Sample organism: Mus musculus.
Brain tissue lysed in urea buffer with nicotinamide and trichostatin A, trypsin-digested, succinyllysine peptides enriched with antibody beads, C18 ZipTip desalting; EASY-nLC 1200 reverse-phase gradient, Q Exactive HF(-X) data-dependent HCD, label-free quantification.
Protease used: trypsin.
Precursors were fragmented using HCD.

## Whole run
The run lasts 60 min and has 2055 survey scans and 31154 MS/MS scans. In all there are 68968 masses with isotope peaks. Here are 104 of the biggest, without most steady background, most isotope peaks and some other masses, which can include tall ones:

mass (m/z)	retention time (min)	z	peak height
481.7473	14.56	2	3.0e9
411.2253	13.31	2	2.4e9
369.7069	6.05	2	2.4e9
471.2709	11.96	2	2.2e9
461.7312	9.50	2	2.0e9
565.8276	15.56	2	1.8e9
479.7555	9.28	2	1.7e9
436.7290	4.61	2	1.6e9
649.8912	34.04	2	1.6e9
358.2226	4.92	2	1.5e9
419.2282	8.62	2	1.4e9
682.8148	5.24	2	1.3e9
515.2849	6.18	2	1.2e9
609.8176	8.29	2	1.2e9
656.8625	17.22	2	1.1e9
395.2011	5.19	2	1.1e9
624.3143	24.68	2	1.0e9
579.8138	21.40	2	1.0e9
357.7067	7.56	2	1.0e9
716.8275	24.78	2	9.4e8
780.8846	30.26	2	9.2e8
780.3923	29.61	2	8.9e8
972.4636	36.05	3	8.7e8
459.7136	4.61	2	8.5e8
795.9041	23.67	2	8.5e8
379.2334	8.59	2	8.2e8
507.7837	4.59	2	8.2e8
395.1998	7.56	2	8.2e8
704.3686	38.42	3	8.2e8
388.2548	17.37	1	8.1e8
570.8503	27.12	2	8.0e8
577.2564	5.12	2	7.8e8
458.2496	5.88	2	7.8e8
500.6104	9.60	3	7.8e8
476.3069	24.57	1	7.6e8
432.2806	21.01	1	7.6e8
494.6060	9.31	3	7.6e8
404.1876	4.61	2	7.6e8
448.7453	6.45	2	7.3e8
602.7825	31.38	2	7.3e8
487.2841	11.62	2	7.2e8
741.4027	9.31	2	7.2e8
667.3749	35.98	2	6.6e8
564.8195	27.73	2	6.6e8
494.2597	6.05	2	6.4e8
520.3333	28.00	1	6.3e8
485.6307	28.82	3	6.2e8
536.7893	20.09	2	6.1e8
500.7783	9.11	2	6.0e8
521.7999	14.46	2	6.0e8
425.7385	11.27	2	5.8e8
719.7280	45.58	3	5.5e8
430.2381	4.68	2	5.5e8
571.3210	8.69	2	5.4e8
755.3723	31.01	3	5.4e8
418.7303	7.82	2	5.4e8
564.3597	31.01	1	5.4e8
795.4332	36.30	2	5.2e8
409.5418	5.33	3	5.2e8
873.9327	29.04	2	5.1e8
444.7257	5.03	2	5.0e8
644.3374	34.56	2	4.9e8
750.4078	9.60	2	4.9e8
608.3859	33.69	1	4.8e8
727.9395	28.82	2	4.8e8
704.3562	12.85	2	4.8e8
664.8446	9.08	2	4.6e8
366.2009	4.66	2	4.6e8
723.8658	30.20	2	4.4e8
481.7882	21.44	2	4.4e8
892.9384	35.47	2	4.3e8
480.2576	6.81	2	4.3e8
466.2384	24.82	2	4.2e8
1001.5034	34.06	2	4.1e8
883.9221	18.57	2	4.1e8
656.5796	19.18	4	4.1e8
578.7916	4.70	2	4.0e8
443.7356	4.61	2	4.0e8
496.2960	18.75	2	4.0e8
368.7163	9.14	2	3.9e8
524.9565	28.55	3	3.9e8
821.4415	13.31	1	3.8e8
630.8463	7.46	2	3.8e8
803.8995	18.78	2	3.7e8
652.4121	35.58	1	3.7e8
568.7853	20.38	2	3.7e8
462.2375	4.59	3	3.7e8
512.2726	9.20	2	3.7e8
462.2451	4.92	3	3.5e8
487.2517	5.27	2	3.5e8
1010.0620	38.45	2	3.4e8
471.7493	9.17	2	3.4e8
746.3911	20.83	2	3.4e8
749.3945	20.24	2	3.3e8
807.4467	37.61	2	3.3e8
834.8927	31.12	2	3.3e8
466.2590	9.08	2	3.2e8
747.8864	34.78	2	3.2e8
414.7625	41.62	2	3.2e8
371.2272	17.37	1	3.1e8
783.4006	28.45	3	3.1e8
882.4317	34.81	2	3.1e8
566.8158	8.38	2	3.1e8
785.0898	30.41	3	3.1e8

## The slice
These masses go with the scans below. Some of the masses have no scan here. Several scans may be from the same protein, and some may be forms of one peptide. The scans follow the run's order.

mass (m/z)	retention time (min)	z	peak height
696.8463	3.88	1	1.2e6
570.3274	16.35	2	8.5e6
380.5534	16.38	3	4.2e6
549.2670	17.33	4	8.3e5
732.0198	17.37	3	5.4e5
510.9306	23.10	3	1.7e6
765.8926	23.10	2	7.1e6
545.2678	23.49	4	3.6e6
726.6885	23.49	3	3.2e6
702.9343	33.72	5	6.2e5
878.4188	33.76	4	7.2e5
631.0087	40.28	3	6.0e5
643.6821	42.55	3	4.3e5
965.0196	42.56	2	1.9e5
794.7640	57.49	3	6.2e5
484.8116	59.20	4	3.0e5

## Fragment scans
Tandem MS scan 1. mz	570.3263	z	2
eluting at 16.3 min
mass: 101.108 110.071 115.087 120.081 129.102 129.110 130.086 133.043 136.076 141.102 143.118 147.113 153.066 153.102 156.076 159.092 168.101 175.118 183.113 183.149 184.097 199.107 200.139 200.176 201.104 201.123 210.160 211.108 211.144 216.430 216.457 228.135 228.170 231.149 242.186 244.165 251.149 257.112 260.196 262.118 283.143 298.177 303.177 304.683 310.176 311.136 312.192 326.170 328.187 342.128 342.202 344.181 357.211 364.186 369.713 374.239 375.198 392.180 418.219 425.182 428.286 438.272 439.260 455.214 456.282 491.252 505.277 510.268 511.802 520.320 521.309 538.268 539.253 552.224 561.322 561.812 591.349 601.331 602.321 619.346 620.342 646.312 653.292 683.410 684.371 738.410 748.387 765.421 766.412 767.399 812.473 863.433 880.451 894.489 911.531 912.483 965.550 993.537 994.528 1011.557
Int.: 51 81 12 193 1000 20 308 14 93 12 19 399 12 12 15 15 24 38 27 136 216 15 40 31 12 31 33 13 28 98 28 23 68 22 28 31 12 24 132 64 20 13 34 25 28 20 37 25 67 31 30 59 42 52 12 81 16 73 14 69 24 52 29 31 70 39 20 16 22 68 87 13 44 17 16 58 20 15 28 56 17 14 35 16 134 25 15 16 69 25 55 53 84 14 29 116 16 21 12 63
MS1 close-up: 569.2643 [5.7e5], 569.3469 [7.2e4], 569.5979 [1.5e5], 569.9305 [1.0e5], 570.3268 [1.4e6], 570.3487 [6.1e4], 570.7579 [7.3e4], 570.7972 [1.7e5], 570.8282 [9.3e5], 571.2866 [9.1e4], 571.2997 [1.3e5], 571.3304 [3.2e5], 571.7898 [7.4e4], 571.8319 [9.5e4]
Peak labels: 147.113 (y1), 260.196 (y2), 374.239 (y3), 521.309 (y4), 684.371 (y5), 912.483 (y6), 1011.557 (y7), 228.170 (b2), 456.282 (b3), 619.346 (b4), 310.176 (b4^2), 766.412 (b5), 880.451 (b6), 993.537 (b7), 129.102 (y1-18), 130.086 (y1-17), 242.186 (y2-18), 357.211 (y3-17), 994.528 (y7-17), 210.160 (b2-18), 211.144 (b2-17), 438.272 (b3-18), 439.260 (b3-17), 601.331 (b4-18), 602.321 (b4-17), 375.198 (b5-17^2), 863.433 (b6-17), 101.108 (a1), 200.176 (a2), 428.286 (a3), 591.349 (a4), 965.550 (a7), 561.322 (precursor-18^2), 561.812 (precursor-17^2), 200.139 (internal-NI-28), 228.135 (internal-NI), 262.118 (internal-FN), 283.143 (internal-YF-28), 311.136 (internal-YF), 328.187 (internal-VK(succ)), 364.186 (internal-K(succ)Y-28), 392.180 (internal-K(succ)Y), 425.182 (internal-YFN), 491.252 (internal-VK(succ)Y), 538.268 (internal-YFNI), 539.253 (internal-K(succ)YF), 653.292 (internal-K(succ)YFN), 120.081 (Imm-F), 136.076 (Imm-Y)
Proposed peptides:
#1 KVK(succ)YFNIK: 99%
Protein: Thioredoxin reductase 2, mitochondrial (Txnrd2, Q9JLT4)

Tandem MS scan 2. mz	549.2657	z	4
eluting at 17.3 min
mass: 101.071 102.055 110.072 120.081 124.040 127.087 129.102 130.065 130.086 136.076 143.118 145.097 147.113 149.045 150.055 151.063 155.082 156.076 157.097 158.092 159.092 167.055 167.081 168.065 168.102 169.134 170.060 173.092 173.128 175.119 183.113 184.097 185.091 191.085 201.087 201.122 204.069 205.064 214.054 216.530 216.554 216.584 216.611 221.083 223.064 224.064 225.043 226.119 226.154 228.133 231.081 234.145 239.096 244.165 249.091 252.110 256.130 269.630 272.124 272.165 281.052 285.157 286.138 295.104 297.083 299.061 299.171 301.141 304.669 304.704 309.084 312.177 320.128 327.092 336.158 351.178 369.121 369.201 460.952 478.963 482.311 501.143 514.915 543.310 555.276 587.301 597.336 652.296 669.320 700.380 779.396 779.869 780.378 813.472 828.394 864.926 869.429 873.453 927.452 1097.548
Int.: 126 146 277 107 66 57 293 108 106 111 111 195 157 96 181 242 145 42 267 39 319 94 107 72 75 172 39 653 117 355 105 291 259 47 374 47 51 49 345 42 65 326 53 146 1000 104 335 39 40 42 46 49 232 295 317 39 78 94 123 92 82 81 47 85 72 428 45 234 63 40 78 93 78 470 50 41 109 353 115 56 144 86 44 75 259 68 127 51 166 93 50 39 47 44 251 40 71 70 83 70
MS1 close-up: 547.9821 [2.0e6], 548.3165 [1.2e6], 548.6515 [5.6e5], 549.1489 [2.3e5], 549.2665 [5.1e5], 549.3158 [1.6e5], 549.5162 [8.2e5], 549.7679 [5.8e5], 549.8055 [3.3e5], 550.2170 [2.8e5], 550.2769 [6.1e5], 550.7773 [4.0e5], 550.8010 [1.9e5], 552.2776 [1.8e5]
Peak labels: 175.119 (y1), 312.177 (y2), 369.201 (y3), 555.276 (y4), 669.320 (y5), 869.429 (y7), 1097.548 (y8), 873.453 (y14^2), 249.091 (b2), 320.128 (b3), 158.092 (y1-17), 269.630 (y4-17^2), 652.296 (y5-17), 779.396 (y12-18^2), 779.869 (y12-17^2), 864.926 (y14-17^2), 185.091 (b2-64), 231.081 (b2-18), 256.130 (b3-64), 101.071 (Imm-Q), 102.055 (Imm-E), 110.072 (Imm-H), 159.092 (Imm-W)
Proposed peptides:
#1 TM(ox)AEAVQNHVK(succ)SLNWGHR: 99%
Protein: Thioredoxin reductase 2, mitochondrial (Txnrd2, Q9JLT4)

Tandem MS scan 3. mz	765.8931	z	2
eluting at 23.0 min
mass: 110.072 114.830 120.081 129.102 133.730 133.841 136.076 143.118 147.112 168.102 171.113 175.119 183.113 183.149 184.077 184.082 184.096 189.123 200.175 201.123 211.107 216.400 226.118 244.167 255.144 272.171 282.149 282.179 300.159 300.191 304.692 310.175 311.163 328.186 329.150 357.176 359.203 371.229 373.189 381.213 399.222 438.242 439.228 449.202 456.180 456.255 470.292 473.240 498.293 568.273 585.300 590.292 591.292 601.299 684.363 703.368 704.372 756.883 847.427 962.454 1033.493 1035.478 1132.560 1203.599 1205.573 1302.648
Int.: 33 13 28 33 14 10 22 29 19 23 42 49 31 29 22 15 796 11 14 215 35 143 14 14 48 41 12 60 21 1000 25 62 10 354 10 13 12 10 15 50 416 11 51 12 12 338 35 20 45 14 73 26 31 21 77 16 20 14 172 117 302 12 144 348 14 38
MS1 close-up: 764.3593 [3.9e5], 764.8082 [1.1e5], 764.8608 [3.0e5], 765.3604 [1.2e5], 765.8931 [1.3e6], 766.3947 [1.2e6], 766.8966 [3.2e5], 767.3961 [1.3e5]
Peak labels: 175.119 (y1), 272.171 (y2), 359.203 (y3), 456.255 (y4), 585.300 (y5), 962.454 (y8), 1033.493 (y9), 1132.560 (y10), 1203.599 (y11), 328.186 (b2), 399.222 (b3), 498.293 (b4), 255.144 (y2-17), 438.242 (y4-18), 439.228 (y4-17), 568.273 (y5-17), 310.175 (b2-18), 311.163 (b2-17), 381.213 (b3-18), 201.123 (a1), 300.191 (a2), 371.229 (a3), 756.883 (precursor-18^2), 143.118 (internal-VA-28), 171.113 (internal-VA), 357.176 (internal-AVAD), 449.202 (internal-VADY), 136.076 (Imm-Y)
Proposed peptides:
#1 K(succ)VAVADYVEPSPR: 99%
Protein: Thioredoxin reductase 2, mitochondrial (Txnrd2, Q9JLT4)

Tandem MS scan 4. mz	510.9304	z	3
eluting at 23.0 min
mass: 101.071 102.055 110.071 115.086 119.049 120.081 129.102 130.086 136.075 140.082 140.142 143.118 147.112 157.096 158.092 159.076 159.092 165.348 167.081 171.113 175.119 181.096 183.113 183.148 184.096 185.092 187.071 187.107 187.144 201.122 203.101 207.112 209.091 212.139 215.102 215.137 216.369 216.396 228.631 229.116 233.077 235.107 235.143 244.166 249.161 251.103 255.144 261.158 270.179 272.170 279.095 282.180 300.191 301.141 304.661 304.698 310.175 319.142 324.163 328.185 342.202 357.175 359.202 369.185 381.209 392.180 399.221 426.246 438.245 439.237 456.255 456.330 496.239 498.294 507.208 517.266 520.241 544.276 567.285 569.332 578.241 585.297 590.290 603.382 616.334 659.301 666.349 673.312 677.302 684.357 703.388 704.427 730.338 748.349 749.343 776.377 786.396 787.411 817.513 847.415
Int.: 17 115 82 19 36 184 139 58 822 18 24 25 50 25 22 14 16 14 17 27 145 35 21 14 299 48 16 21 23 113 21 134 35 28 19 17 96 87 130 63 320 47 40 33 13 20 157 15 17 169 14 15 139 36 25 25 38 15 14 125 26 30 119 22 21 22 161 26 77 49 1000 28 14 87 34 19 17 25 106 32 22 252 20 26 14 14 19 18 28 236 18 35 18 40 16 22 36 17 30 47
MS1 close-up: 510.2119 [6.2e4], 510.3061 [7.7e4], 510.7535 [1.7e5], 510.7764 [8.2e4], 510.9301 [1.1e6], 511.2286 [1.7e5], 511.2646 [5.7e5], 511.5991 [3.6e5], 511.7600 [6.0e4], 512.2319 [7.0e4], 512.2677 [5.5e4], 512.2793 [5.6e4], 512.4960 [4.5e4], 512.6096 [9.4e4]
The same neutral mass as scan 3, in a different charge state and at about the same time. Recurring here: scan 3's b2, b3, b4, y1, y2, y3, y4 and y5.
Peak labels: 175.119 (y1), 272.170 (y2), 359.202 (y3), 456.255 (y4), 228.631 (y4^2), 585.297 (y5), 328.185 (b2), 399.221 (b3), 498.294 (b4), 569.332 (b5), 684.357 (b6), 847.415 (b7), 158.092 (y1-17), 255.144 (y2-17), 438.245 (y4-18), 567.285 (y5-18), 310.175 (b2-18), 381.209 (b3-18), 666.349 (b6-18), 201.122 (a1), 300.191 (a2), 143.118 (internal-VA-28), 157.096 (internal-PS-28), 159.076 (internal-AD-28), 167.081 (internal-PS-18), 171.113 (internal-VA), 185.092 (internal-PS), 187.071 (internal-AD), 229.116 (internal-VE), 251.103 (internal-DY-28), 270.179 (internal-VAV), 279.095 (internal-DY), 357.175 (internal-AVAD), 392.180 (internal-YVE), 507.208 (internal-DYVE), 102.055 (Imm-E), 136.075 (Imm-Y)
Proposed peptides:
#1 K(succ)VAVADYVEPSPR: 99%
Protein: Thioredoxin reductase 2, mitochondrial (Txnrd2, Q9JLT4)

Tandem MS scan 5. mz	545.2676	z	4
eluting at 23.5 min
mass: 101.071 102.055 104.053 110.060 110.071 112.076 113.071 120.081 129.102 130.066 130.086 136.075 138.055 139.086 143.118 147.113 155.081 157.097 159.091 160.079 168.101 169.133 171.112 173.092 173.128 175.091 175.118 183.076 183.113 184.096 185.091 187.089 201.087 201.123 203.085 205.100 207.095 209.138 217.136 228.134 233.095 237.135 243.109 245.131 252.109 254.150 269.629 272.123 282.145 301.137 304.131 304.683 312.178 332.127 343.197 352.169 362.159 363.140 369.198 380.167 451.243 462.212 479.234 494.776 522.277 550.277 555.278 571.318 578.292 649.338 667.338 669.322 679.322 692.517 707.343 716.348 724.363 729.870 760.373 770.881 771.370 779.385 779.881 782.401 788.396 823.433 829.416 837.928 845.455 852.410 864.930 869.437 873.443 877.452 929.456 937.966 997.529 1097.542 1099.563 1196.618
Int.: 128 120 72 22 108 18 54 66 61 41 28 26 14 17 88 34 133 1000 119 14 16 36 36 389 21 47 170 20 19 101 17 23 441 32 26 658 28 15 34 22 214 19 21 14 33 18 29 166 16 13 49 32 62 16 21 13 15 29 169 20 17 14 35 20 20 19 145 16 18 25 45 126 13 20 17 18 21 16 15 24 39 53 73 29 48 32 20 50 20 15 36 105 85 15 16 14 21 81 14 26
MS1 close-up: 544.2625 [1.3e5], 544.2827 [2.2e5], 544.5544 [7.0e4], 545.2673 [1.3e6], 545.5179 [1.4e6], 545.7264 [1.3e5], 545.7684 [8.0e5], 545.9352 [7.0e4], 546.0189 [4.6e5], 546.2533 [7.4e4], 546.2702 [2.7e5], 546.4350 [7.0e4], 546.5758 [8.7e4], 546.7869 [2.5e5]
Relative to scan 2, this peptide measures about 15.99 Da lighter. Shared peaks include scan 2's y1, y2, y3, y4, y5, y7, y8 and y14^2. Moved by the same mass: scan 2's b2 to 233.095, b3 to 304.131.
Peak labels: 175.118 (y1), 312.178 (y2), 369.198 (y3), 555.278 (y4), 669.322 (y5), 782.401 (y6), 869.437 (y7), 1097.542 (y8), 1196.618 (y9), 667.338 (y10^2), 724.363 (y11^2), 788.396 (y12^2), 837.928 (y13^2), 873.443 (y14^2), 937.966 (y15^2), 233.095 (b2), 304.131 (b3), 352.169 (y3-17), 269.629 (y4-17^2), 852.410 (y7-17), 779.385 (y12-18^2), 779.881 (y12-17^2), 829.416 (y13-17^2), 864.930 (y14-17^2), 929.456 (y15-17^2), 205.100 (a2), 272.123 (internal-AEA), 332.127 (internal-MAE), 380.167 (internal-QNH), 479.234 (internal-VQNH), 101.071 (Imm-Q), 102.055 (Imm-E), 104.053 (Imm-M), 110.071 (Imm-H), 159.091 (Imm-W)
Proposed peptides:
#1 TMAEAVQNHVK(succ)SLNWGHR: 99%
Protein: Thioredoxin reductase 2, mitochondrial (Txnrd2, Q9JLT4)

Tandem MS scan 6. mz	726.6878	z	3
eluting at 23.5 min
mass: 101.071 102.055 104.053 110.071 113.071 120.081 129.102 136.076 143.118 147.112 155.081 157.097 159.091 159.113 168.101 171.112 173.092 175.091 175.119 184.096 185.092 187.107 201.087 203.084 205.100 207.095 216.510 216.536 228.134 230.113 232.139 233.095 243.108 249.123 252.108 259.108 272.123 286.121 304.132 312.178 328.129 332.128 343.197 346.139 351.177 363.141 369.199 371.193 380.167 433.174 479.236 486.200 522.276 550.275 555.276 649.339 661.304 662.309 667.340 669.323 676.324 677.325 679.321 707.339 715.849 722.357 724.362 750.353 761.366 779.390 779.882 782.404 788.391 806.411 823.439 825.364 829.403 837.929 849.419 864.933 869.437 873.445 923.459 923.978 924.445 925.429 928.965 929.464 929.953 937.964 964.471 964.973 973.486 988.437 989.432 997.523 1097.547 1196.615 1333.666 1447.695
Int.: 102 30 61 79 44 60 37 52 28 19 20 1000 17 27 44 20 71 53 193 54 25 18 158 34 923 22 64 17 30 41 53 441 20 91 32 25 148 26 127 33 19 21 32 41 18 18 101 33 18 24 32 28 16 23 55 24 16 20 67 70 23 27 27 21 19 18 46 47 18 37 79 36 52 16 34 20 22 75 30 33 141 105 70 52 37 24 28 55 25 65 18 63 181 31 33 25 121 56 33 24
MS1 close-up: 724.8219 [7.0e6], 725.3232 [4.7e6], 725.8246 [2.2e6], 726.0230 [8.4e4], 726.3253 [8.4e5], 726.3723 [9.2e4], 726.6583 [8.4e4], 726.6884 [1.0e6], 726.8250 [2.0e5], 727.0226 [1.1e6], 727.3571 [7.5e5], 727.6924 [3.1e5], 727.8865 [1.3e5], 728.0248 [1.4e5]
Same neutral mass as scan 5, in a different charge state and at about the same time. The peaks in common include that scan's y8, y9, y10^2, y11^2, y12^2, y13^2, y14^2 and y15^2.
Peak labels: 175.119 (y1), 312.178 (y2), 369.199 (y3), 555.276 (y4), 669.323 (y5), 782.404 (y6), 869.437 (y7), 1097.547 (y8), 1196.615 (y9), 1333.666 (y10), 667.340 (y10^2), 724.362 (y11^2), 788.391 (y12^2), 837.929 (y13^2), 873.445 (y14^2), 937.964 (y15^2), 973.486 (y16^2), 233.095 (b2), 304.132 (b3), 433.174 (b4), 715.849 (y11-17^2), 779.390 (y12-18^2), 779.882 (y12-17^2), 864.933 (y14-17^2), 928.965 (y15-18^2), 964.471 (y16-18^2), 964.973 (y16-17^2), 286.121 (b3-18), 486.200 (b5-18), 925.429 (b16-17^2), 205.100 (a2), 143.118 (internal-AV-28), 171.112 (internal-AV), 173.092 (internal-AE-28), 175.091 (internal-MA-28), 201.087 (internal-AE), 203.084 (internal-MA), 228.134 (internal-VQ), 243.108 (internal-QN), 252.108 (internal-NH), 272.123 (internal-AEA), 332.128 (internal-MAE), 351.177 (internal-NHV), 371.193 (internal-AEAV), 380.167 (internal-QNH), 479.236 (internal-VQNH), 101.071 (Imm-Q), 102.055 (Imm-E), 104.053 (Imm-M), 110.071 (Imm-H), 159.091 (Imm-W), 929.464 (y15-18^2+i)
Proposed peptides:
#1 TMAEAVQNHVK(succ)SLNWGHR: 99%
Protein: Thioredoxin reductase 2, mitochondrial (Txnrd2, Q9JLT4)

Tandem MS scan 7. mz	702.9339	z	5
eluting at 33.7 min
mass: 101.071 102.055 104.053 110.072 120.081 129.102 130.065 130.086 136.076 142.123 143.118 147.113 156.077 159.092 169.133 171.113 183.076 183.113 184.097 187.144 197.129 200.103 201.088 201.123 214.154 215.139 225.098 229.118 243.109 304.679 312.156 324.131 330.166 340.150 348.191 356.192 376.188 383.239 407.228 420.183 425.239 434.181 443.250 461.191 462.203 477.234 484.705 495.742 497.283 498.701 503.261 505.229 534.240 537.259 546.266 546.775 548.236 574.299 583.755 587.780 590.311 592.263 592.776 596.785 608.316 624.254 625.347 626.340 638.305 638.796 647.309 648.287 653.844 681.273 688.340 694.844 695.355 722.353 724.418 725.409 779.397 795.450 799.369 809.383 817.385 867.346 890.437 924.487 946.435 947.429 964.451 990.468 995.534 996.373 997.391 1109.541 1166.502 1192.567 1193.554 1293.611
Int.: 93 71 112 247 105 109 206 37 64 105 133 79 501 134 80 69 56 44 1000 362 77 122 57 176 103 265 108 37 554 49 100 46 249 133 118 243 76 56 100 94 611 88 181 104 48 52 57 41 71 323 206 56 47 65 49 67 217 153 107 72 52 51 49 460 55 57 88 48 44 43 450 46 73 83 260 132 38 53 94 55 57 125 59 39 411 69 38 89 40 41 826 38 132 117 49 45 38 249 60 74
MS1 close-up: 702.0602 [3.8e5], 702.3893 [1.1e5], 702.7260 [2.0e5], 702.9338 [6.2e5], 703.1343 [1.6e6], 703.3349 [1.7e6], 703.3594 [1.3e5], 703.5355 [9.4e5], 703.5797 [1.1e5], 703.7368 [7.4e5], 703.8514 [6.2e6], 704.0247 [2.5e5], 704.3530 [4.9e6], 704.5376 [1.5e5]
Peak labels: 147.113 (y1), 383.239 (y3), 497.283 (y4), 625.347 (y5), 724.418 (y6), 795.450 (y7), 924.487 (y8), 995.534 (y9), 638.305 (y26^5), 324.131 (b3), 461.191 (b4), 624.254 (b5), 681.273 (b6), 867.346 (b7), 434.181 (b7^2), 498.701 (b8^2), 548.236 (b9^2), 1166.502 (b10), 583.755 (b10^2), 129.102 (y1-18), 130.086 (y1-17), 608.316 (y5-17), 1109.541 (y10-17), 101.071 (Imm-Q), 102.055 (Imm-E), 104.053 (Imm-M), 110.072 (Imm-H), 136.076 (Imm-Y), 159.092 (Imm-W)
Proposed peptides:
#1 DAHHYGWEVAQPVQHNWK(succ)TMAEAVQNHVK: 99%
Protein: Thioredoxin reductase 2, mitochondrial (Txnrd2, Q9JLT4)

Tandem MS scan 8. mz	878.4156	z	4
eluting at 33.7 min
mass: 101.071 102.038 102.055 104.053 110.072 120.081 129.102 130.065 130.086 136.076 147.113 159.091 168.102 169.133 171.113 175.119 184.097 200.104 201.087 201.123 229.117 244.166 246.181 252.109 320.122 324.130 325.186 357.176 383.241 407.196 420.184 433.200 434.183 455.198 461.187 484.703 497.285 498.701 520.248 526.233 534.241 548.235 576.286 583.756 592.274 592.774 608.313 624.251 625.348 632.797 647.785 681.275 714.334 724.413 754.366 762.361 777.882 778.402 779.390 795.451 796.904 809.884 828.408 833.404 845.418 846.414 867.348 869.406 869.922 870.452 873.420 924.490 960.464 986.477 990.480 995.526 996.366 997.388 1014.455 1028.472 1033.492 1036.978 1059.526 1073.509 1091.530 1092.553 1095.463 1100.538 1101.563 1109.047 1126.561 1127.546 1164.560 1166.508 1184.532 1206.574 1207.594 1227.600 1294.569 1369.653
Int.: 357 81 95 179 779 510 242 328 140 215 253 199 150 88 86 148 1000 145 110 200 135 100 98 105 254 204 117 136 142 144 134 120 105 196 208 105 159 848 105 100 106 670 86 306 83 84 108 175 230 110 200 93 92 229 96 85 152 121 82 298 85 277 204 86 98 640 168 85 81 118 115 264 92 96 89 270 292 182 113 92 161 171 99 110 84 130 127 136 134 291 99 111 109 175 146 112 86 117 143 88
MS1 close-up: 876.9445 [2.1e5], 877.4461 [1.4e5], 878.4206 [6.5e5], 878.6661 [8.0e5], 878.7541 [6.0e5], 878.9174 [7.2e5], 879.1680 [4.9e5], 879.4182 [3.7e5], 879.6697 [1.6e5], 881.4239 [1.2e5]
The same neutral mass as scan 7, at another charge and at about the same time. Shared peaks include scan 7's y1, y3, y4, y5, y6, y7, y8 and y9.
Peak labels: 147.113 (y1), 246.181 (y2), 383.241 (y3), 497.285 (y4), 625.348 (y5), 724.413 (y6), 795.451 (y7), 924.490 (y8), 995.526 (y9), 1126.561 (y10), 1227.600 (y11), 1109.047 (y18^2), 324.130 (b3), 461.187 (b4), 624.251 (b5), 681.275 (b6), 867.348 (b7), 434.183 (b7^2), 498.701 (b8^2), 1095.463 (b9), 548.235 (b9^2), 1166.508 (b10), 583.756 (b10^2), 1294.569 (b11), 647.785 (b11^2), 809.884 (b14^2), 1028.472 (b17^2), 129.102 (y1-18), 130.086 (y1-17), 608.313 (y5-17), 869.922 (y14-17^2), 1100.538 (y18-17^2), 1164.560 (y19-17^2), 869.406 (b15-18^2), 1184.532 (b19-17^2), 171.113 (internal-VA), 200.104 (internal-AQ), 201.087 (internal-AE), 201.123 (internal-EV-28), 229.117 (internal-EV), 252.109 (internal-HN), 325.186 (internal-QPV), 576.286 (internal-PVQHN), 101.071 (Imm-Q), 102.055 (Imm-E), 104.053 (Imm-M), 110.072 (Imm-H), 136.076 (Imm-Y), 159.091 (Imm-W)
Proposed peptides:
#1 DAHHYGWEVAQPVQHNWK(succ)TMAEAVQNHVK: 99%
Protein: Thioredoxin reductase 2, mitochondrial (Txnrd2, Q9JLT4)

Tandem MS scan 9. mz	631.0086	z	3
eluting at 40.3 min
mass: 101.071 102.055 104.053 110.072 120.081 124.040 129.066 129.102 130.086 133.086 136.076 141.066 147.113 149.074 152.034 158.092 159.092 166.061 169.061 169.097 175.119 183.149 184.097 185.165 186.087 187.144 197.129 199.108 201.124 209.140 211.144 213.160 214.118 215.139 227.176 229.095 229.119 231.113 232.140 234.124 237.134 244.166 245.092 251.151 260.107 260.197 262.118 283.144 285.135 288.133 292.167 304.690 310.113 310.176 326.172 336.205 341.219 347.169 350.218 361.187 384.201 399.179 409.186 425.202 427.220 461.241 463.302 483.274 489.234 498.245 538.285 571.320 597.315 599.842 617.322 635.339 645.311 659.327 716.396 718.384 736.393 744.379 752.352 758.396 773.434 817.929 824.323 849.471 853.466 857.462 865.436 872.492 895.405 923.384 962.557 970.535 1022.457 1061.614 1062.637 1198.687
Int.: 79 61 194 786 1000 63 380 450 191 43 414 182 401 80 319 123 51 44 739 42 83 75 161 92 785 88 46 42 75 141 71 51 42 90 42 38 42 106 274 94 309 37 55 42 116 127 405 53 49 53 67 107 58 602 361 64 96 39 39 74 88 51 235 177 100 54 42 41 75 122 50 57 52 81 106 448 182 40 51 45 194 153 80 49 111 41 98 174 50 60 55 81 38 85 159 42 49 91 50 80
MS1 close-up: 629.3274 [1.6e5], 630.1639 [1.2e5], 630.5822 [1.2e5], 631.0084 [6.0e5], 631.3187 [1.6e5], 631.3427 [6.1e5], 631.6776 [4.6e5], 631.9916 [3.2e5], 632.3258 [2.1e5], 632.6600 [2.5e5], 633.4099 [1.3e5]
Peak labels: 147.113 (y1), 310.176 (y2), 425.202 (y3), 538.285 (y4), 635.339 (y5), 736.393 (y6), 849.471 (y7), 962.557 (y8), 1061.614 (y9), 1198.687 (y10), 599.842 (y10^2), 853.466 (y14^2), 186.087 (b2), 129.102 (y1-18), 130.086 (y1-17), 292.167 (y2-18), 617.322 (y5-18), 718.384 (y6-18), 169.061 (b2-17), 158.092 (a2), 183.149 (internal-PL-28), 185.165 (internal-VI-28), 187.144 (internal-IT-28), 197.129 (internal-IT-18), 199.108 (internal-TP), 201.124 (internal-LD-28), 209.140 (internal-VH-28), 211.144 (internal-PL), 213.160 (internal-VI), 215.139 (internal-IT), 227.176 (internal-II), 229.119 (internal-LD), 234.124 (internal-FN-28), 237.134 (internal-VH), 262.118 (internal-FN), 326.172 (internal-PLD), 336.205 (internal-VHV), 350.218 (internal-HVI), 384.201 (internal-FVH), 409.186 (internal-FNF), 427.220 (internal-TPLD), 463.302 (internal-HVII), 483.274 (internal-FVHV), 489.234 (internal-PLDY), 101.071 (Imm-Q), 110.072 (Imm-H), 120.081 (Imm-F), 136.076 (Imm-Y)
Proposed peptides:
#1 GQFNFVHVIITPLDYK: 99%
Protein: Tuberin (Tsc2, Q61037)
Probable co-eluting peptide: VNFHFILFNNVDGHLYELDGR, charge 4, m/z 630.57; its peaks: 175.119 (y1), 214.118 (b2), 232.140 (y2), 347.169 (y3), 361.187 (b3), 498.245 (b4), 645.311 (b5), 752.352 (y6), 758.396 (b6), 865.436 (y7)

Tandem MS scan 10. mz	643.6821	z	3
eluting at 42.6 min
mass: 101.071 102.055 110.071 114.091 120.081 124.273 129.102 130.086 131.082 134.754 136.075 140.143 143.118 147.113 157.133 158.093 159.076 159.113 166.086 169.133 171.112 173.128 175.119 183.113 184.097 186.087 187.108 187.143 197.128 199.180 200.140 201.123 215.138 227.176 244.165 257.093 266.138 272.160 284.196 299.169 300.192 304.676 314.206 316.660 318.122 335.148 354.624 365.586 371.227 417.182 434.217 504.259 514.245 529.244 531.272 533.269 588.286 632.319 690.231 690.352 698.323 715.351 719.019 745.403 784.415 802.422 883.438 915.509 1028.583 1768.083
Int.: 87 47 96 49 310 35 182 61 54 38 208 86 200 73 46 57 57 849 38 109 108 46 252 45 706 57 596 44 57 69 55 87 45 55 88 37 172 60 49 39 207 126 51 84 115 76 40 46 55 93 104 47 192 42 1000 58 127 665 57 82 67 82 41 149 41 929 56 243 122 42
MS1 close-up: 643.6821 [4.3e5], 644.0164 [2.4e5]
Peak labels: 175.119 (y1), 335.148 (y2), 434.217 (y3), 531.272 (y4), 266.138 (y4^2), 632.319 (y5), 316.660 (y5^2), 745.403 (y6), 802.422 (y7), 915.509 (y8), 1028.583 (y9), 187.108 (b2), 300.192 (b3), 371.227 (b4), 158.093 (y1-17), 318.122 (y2-17), 514.245 (y4-17), 784.415 (y7-18), 883.438 (b8-18), 159.113 (a2), 143.118 (internal-LG-28), 169.133 (internal-PV-28), 171.112 (internal-LG), 186.087 (internal-AN), 187.143 (internal-IT-28), 197.128 (internal-PV), 199.180 (internal-LL-28), 215.138 (internal-IT), 227.176 (internal-LL), 272.160 (internal-GIT), 284.196 (internal-VLA), 299.169 (internal-LAN), 417.182 (internal-GMK(succ))
Proposed peptides:
#1 SVLANGMK(succ)LLGITPVC(cam)R: 99%
Protein: Probable arginine--tRNA ligase, mitochondrial (Rars2, Q3U186)

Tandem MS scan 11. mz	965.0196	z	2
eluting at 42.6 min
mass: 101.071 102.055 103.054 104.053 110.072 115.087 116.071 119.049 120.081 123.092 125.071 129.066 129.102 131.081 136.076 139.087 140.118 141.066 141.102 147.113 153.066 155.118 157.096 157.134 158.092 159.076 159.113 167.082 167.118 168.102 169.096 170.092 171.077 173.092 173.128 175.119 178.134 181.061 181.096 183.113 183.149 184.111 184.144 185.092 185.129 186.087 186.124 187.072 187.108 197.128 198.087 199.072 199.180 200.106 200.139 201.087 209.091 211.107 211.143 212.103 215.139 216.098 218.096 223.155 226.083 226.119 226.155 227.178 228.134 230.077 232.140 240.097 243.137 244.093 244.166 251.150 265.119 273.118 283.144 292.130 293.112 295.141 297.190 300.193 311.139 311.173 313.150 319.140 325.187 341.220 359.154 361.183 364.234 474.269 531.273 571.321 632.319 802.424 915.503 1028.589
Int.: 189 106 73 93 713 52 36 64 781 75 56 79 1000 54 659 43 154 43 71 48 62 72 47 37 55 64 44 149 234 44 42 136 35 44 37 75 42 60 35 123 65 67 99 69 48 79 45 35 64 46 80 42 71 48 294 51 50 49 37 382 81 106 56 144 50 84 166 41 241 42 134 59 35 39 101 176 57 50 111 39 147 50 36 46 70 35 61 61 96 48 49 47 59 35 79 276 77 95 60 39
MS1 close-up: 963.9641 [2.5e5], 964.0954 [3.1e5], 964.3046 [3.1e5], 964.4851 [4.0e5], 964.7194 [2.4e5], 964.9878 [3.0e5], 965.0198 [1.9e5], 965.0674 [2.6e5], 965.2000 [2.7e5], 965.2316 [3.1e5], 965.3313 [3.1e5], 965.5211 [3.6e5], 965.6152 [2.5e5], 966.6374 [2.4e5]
Same neutral mass as scan 10, in a different charge state and at about the same time. Shared peaks include that scan's b2, b3, y1, y4, y5, y7, y8 and y9.
Peak labels: 175.119 (y1), 531.273 (y4), 632.319 (y5), 802.424 (y7), 915.503 (y8), 1028.589 (y9), 187.108 (b2), 300.193 (b3), 158.092 (y1-17), 169.096 (b2-18), 159.113 (a2), 104.053 (Imm-M)
Proposed peptides:
#1 SVLANGMK(succ)LLGITPVC(cam)R: 90%
Protein: Probable arginine--tRNA ligase, mitochondrial (Rars2, Q3U186)

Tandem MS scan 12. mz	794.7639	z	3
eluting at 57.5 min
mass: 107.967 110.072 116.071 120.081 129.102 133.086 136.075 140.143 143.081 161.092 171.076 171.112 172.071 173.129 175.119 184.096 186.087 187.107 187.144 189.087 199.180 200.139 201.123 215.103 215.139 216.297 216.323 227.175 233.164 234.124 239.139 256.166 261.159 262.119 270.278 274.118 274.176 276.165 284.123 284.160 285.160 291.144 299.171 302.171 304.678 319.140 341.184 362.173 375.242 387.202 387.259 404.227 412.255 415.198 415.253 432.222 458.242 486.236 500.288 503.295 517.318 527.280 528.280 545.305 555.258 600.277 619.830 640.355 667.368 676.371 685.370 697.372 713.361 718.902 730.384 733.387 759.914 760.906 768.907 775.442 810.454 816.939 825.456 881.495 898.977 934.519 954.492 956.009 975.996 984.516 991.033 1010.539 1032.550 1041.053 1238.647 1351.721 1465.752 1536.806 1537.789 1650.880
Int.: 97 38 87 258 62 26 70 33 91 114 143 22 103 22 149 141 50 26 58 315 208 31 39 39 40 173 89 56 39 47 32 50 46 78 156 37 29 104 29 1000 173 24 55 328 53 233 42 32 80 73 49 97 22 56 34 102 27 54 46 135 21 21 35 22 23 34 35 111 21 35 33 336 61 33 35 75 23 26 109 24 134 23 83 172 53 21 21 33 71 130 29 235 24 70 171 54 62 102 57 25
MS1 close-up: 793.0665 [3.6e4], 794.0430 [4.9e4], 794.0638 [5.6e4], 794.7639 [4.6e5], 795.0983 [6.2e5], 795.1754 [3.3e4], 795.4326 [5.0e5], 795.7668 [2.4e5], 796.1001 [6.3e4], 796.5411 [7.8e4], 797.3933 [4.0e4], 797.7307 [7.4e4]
Peak labels: 175.119 (y1), 276.165 (y2), 375.242 (y3), 503.295 (y4), 640.355 (y5), 697.372 (y6), 810.454 (y7), 881.495 (y8), 1010.539 (y9), 1238.647 (y10), 619.830 (y10^2), 1351.721 (y11), 676.371 (y11^2), 1465.752 (y12), 1536.806 (y13), 768.907 (y13^2), 825.456 (y14^2), 898.977 (y15^2), 956.009 (y16^2), 984.516 (y17^2), 1041.053 (y18^2), 189.087 (b2), 302.171 (b3), 415.253 (b4), 733.387 (b7), 667.368 (y11-18^2), 759.914 (y13-18^2), 816.939 (y14-17^2), 975.996 (y17-17^2), 1032.550 (y18-17^2), 171.076 (b2-18), 284.160 (b3-18), 161.092 (a2), 274.176 (a3), 387.259 (a4), 171.112 (internal-IG), 172.071 (internal-GN), 173.129 (internal-VT-28), 186.087 (internal-AN), 187.144 (internal-TI-28), 199.180 (internal-II-28), 201.123 (internal-VT), 215.139 (internal-TI), 227.175 (internal-II), 233.164 (internal-FI-28), 234.124 (internal-NF-28), 261.159 (internal-FI), 262.119 (internal-NF), 299.171 (internal-IAN), 319.140 (internal-GNF), 412.255 (internal-IANL), 432.222 (internal-IGNF), 527.280 (internal-ANLK(succ)), 110.072 (Imm-H), 120.081 (Imm-F)
Proposed peptides:
#1 STIIGNFIANLK(succ)EALGHQVTR: 99%
Protein: Probable arginine--tRNA ligase, mitochondrial (Rars2, Q3U186)

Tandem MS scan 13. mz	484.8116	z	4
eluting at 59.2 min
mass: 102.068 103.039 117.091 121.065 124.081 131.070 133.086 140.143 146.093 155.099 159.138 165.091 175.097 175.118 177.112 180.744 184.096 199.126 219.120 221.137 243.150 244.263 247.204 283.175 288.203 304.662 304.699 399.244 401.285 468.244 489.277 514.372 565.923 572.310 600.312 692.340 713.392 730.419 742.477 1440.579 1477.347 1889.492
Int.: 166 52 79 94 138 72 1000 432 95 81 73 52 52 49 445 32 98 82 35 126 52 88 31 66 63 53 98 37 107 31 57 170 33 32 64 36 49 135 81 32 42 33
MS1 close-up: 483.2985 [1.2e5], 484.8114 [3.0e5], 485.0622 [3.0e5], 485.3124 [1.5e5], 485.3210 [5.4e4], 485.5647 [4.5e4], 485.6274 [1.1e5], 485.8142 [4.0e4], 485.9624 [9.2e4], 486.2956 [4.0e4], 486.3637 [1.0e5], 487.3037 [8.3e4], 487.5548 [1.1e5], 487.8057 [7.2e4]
Peak labels: no ion series assigned
Proposed peptides: no reliable match

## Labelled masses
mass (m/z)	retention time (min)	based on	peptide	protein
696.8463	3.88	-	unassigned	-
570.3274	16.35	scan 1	KVK(succ)YFNIK	Txnrd2
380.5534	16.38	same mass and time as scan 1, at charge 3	KVK(succ)YFNIK	Txnrd2
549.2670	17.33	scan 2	TM(ox)AEAVQNHVK(succ)SLNWGHR	Txnrd2
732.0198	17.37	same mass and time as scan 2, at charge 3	TM(ox)AEAVQNHVK(succ)SLNWGHR	Txnrd2
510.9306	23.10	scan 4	K(succ)VAVADYVEPSPR	Txnrd2
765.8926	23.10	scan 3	K(succ)VAVADYVEPSPR	Txnrd2
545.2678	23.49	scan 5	TMAEAVQNHVK(succ)SLNWGHR	Txnrd2
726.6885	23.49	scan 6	TMAEAVQNHVK(succ)SLNWGHR	Txnrd2
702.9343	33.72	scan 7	DAHHYGWEVAQPVQHNWK(succ)TMAEAVQNHVK	Txnrd2
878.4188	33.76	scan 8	DAHHYGWEVAQPVQHNWK(succ)TMAEAVQNHVK	Txnrd2
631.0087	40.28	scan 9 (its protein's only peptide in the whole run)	GQFNFVHVIITPLDYK	Tsc2 (rests on one peptide)
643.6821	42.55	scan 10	SVLANGMK(succ)LLGITPVC(cam)R	Rars2
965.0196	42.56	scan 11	SVLANGMK(succ)LLGITPVC(cam)R	Rars2
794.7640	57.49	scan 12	STIIGNFIANLK(succ)EALGHQVTR	Rars2
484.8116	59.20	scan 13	unassigned	-

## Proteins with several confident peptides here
- Scans 1, 2, 3, 4, 5, 6, 7 and 8: 4 peptides of Thioredoxin reductase 2, mitochondrial (Txnrd2, Q9JLT4). These scans cover residues 64-76, 109-144 and 151-158 of its 524 residues.
- Scans 10, 11 and 12: 2 peptides of Probable arginine--tRNA ligase, mitochondrial (Rars2, Q3U186). These scans cover residues 147-167 and 561-577 of its 578 residues.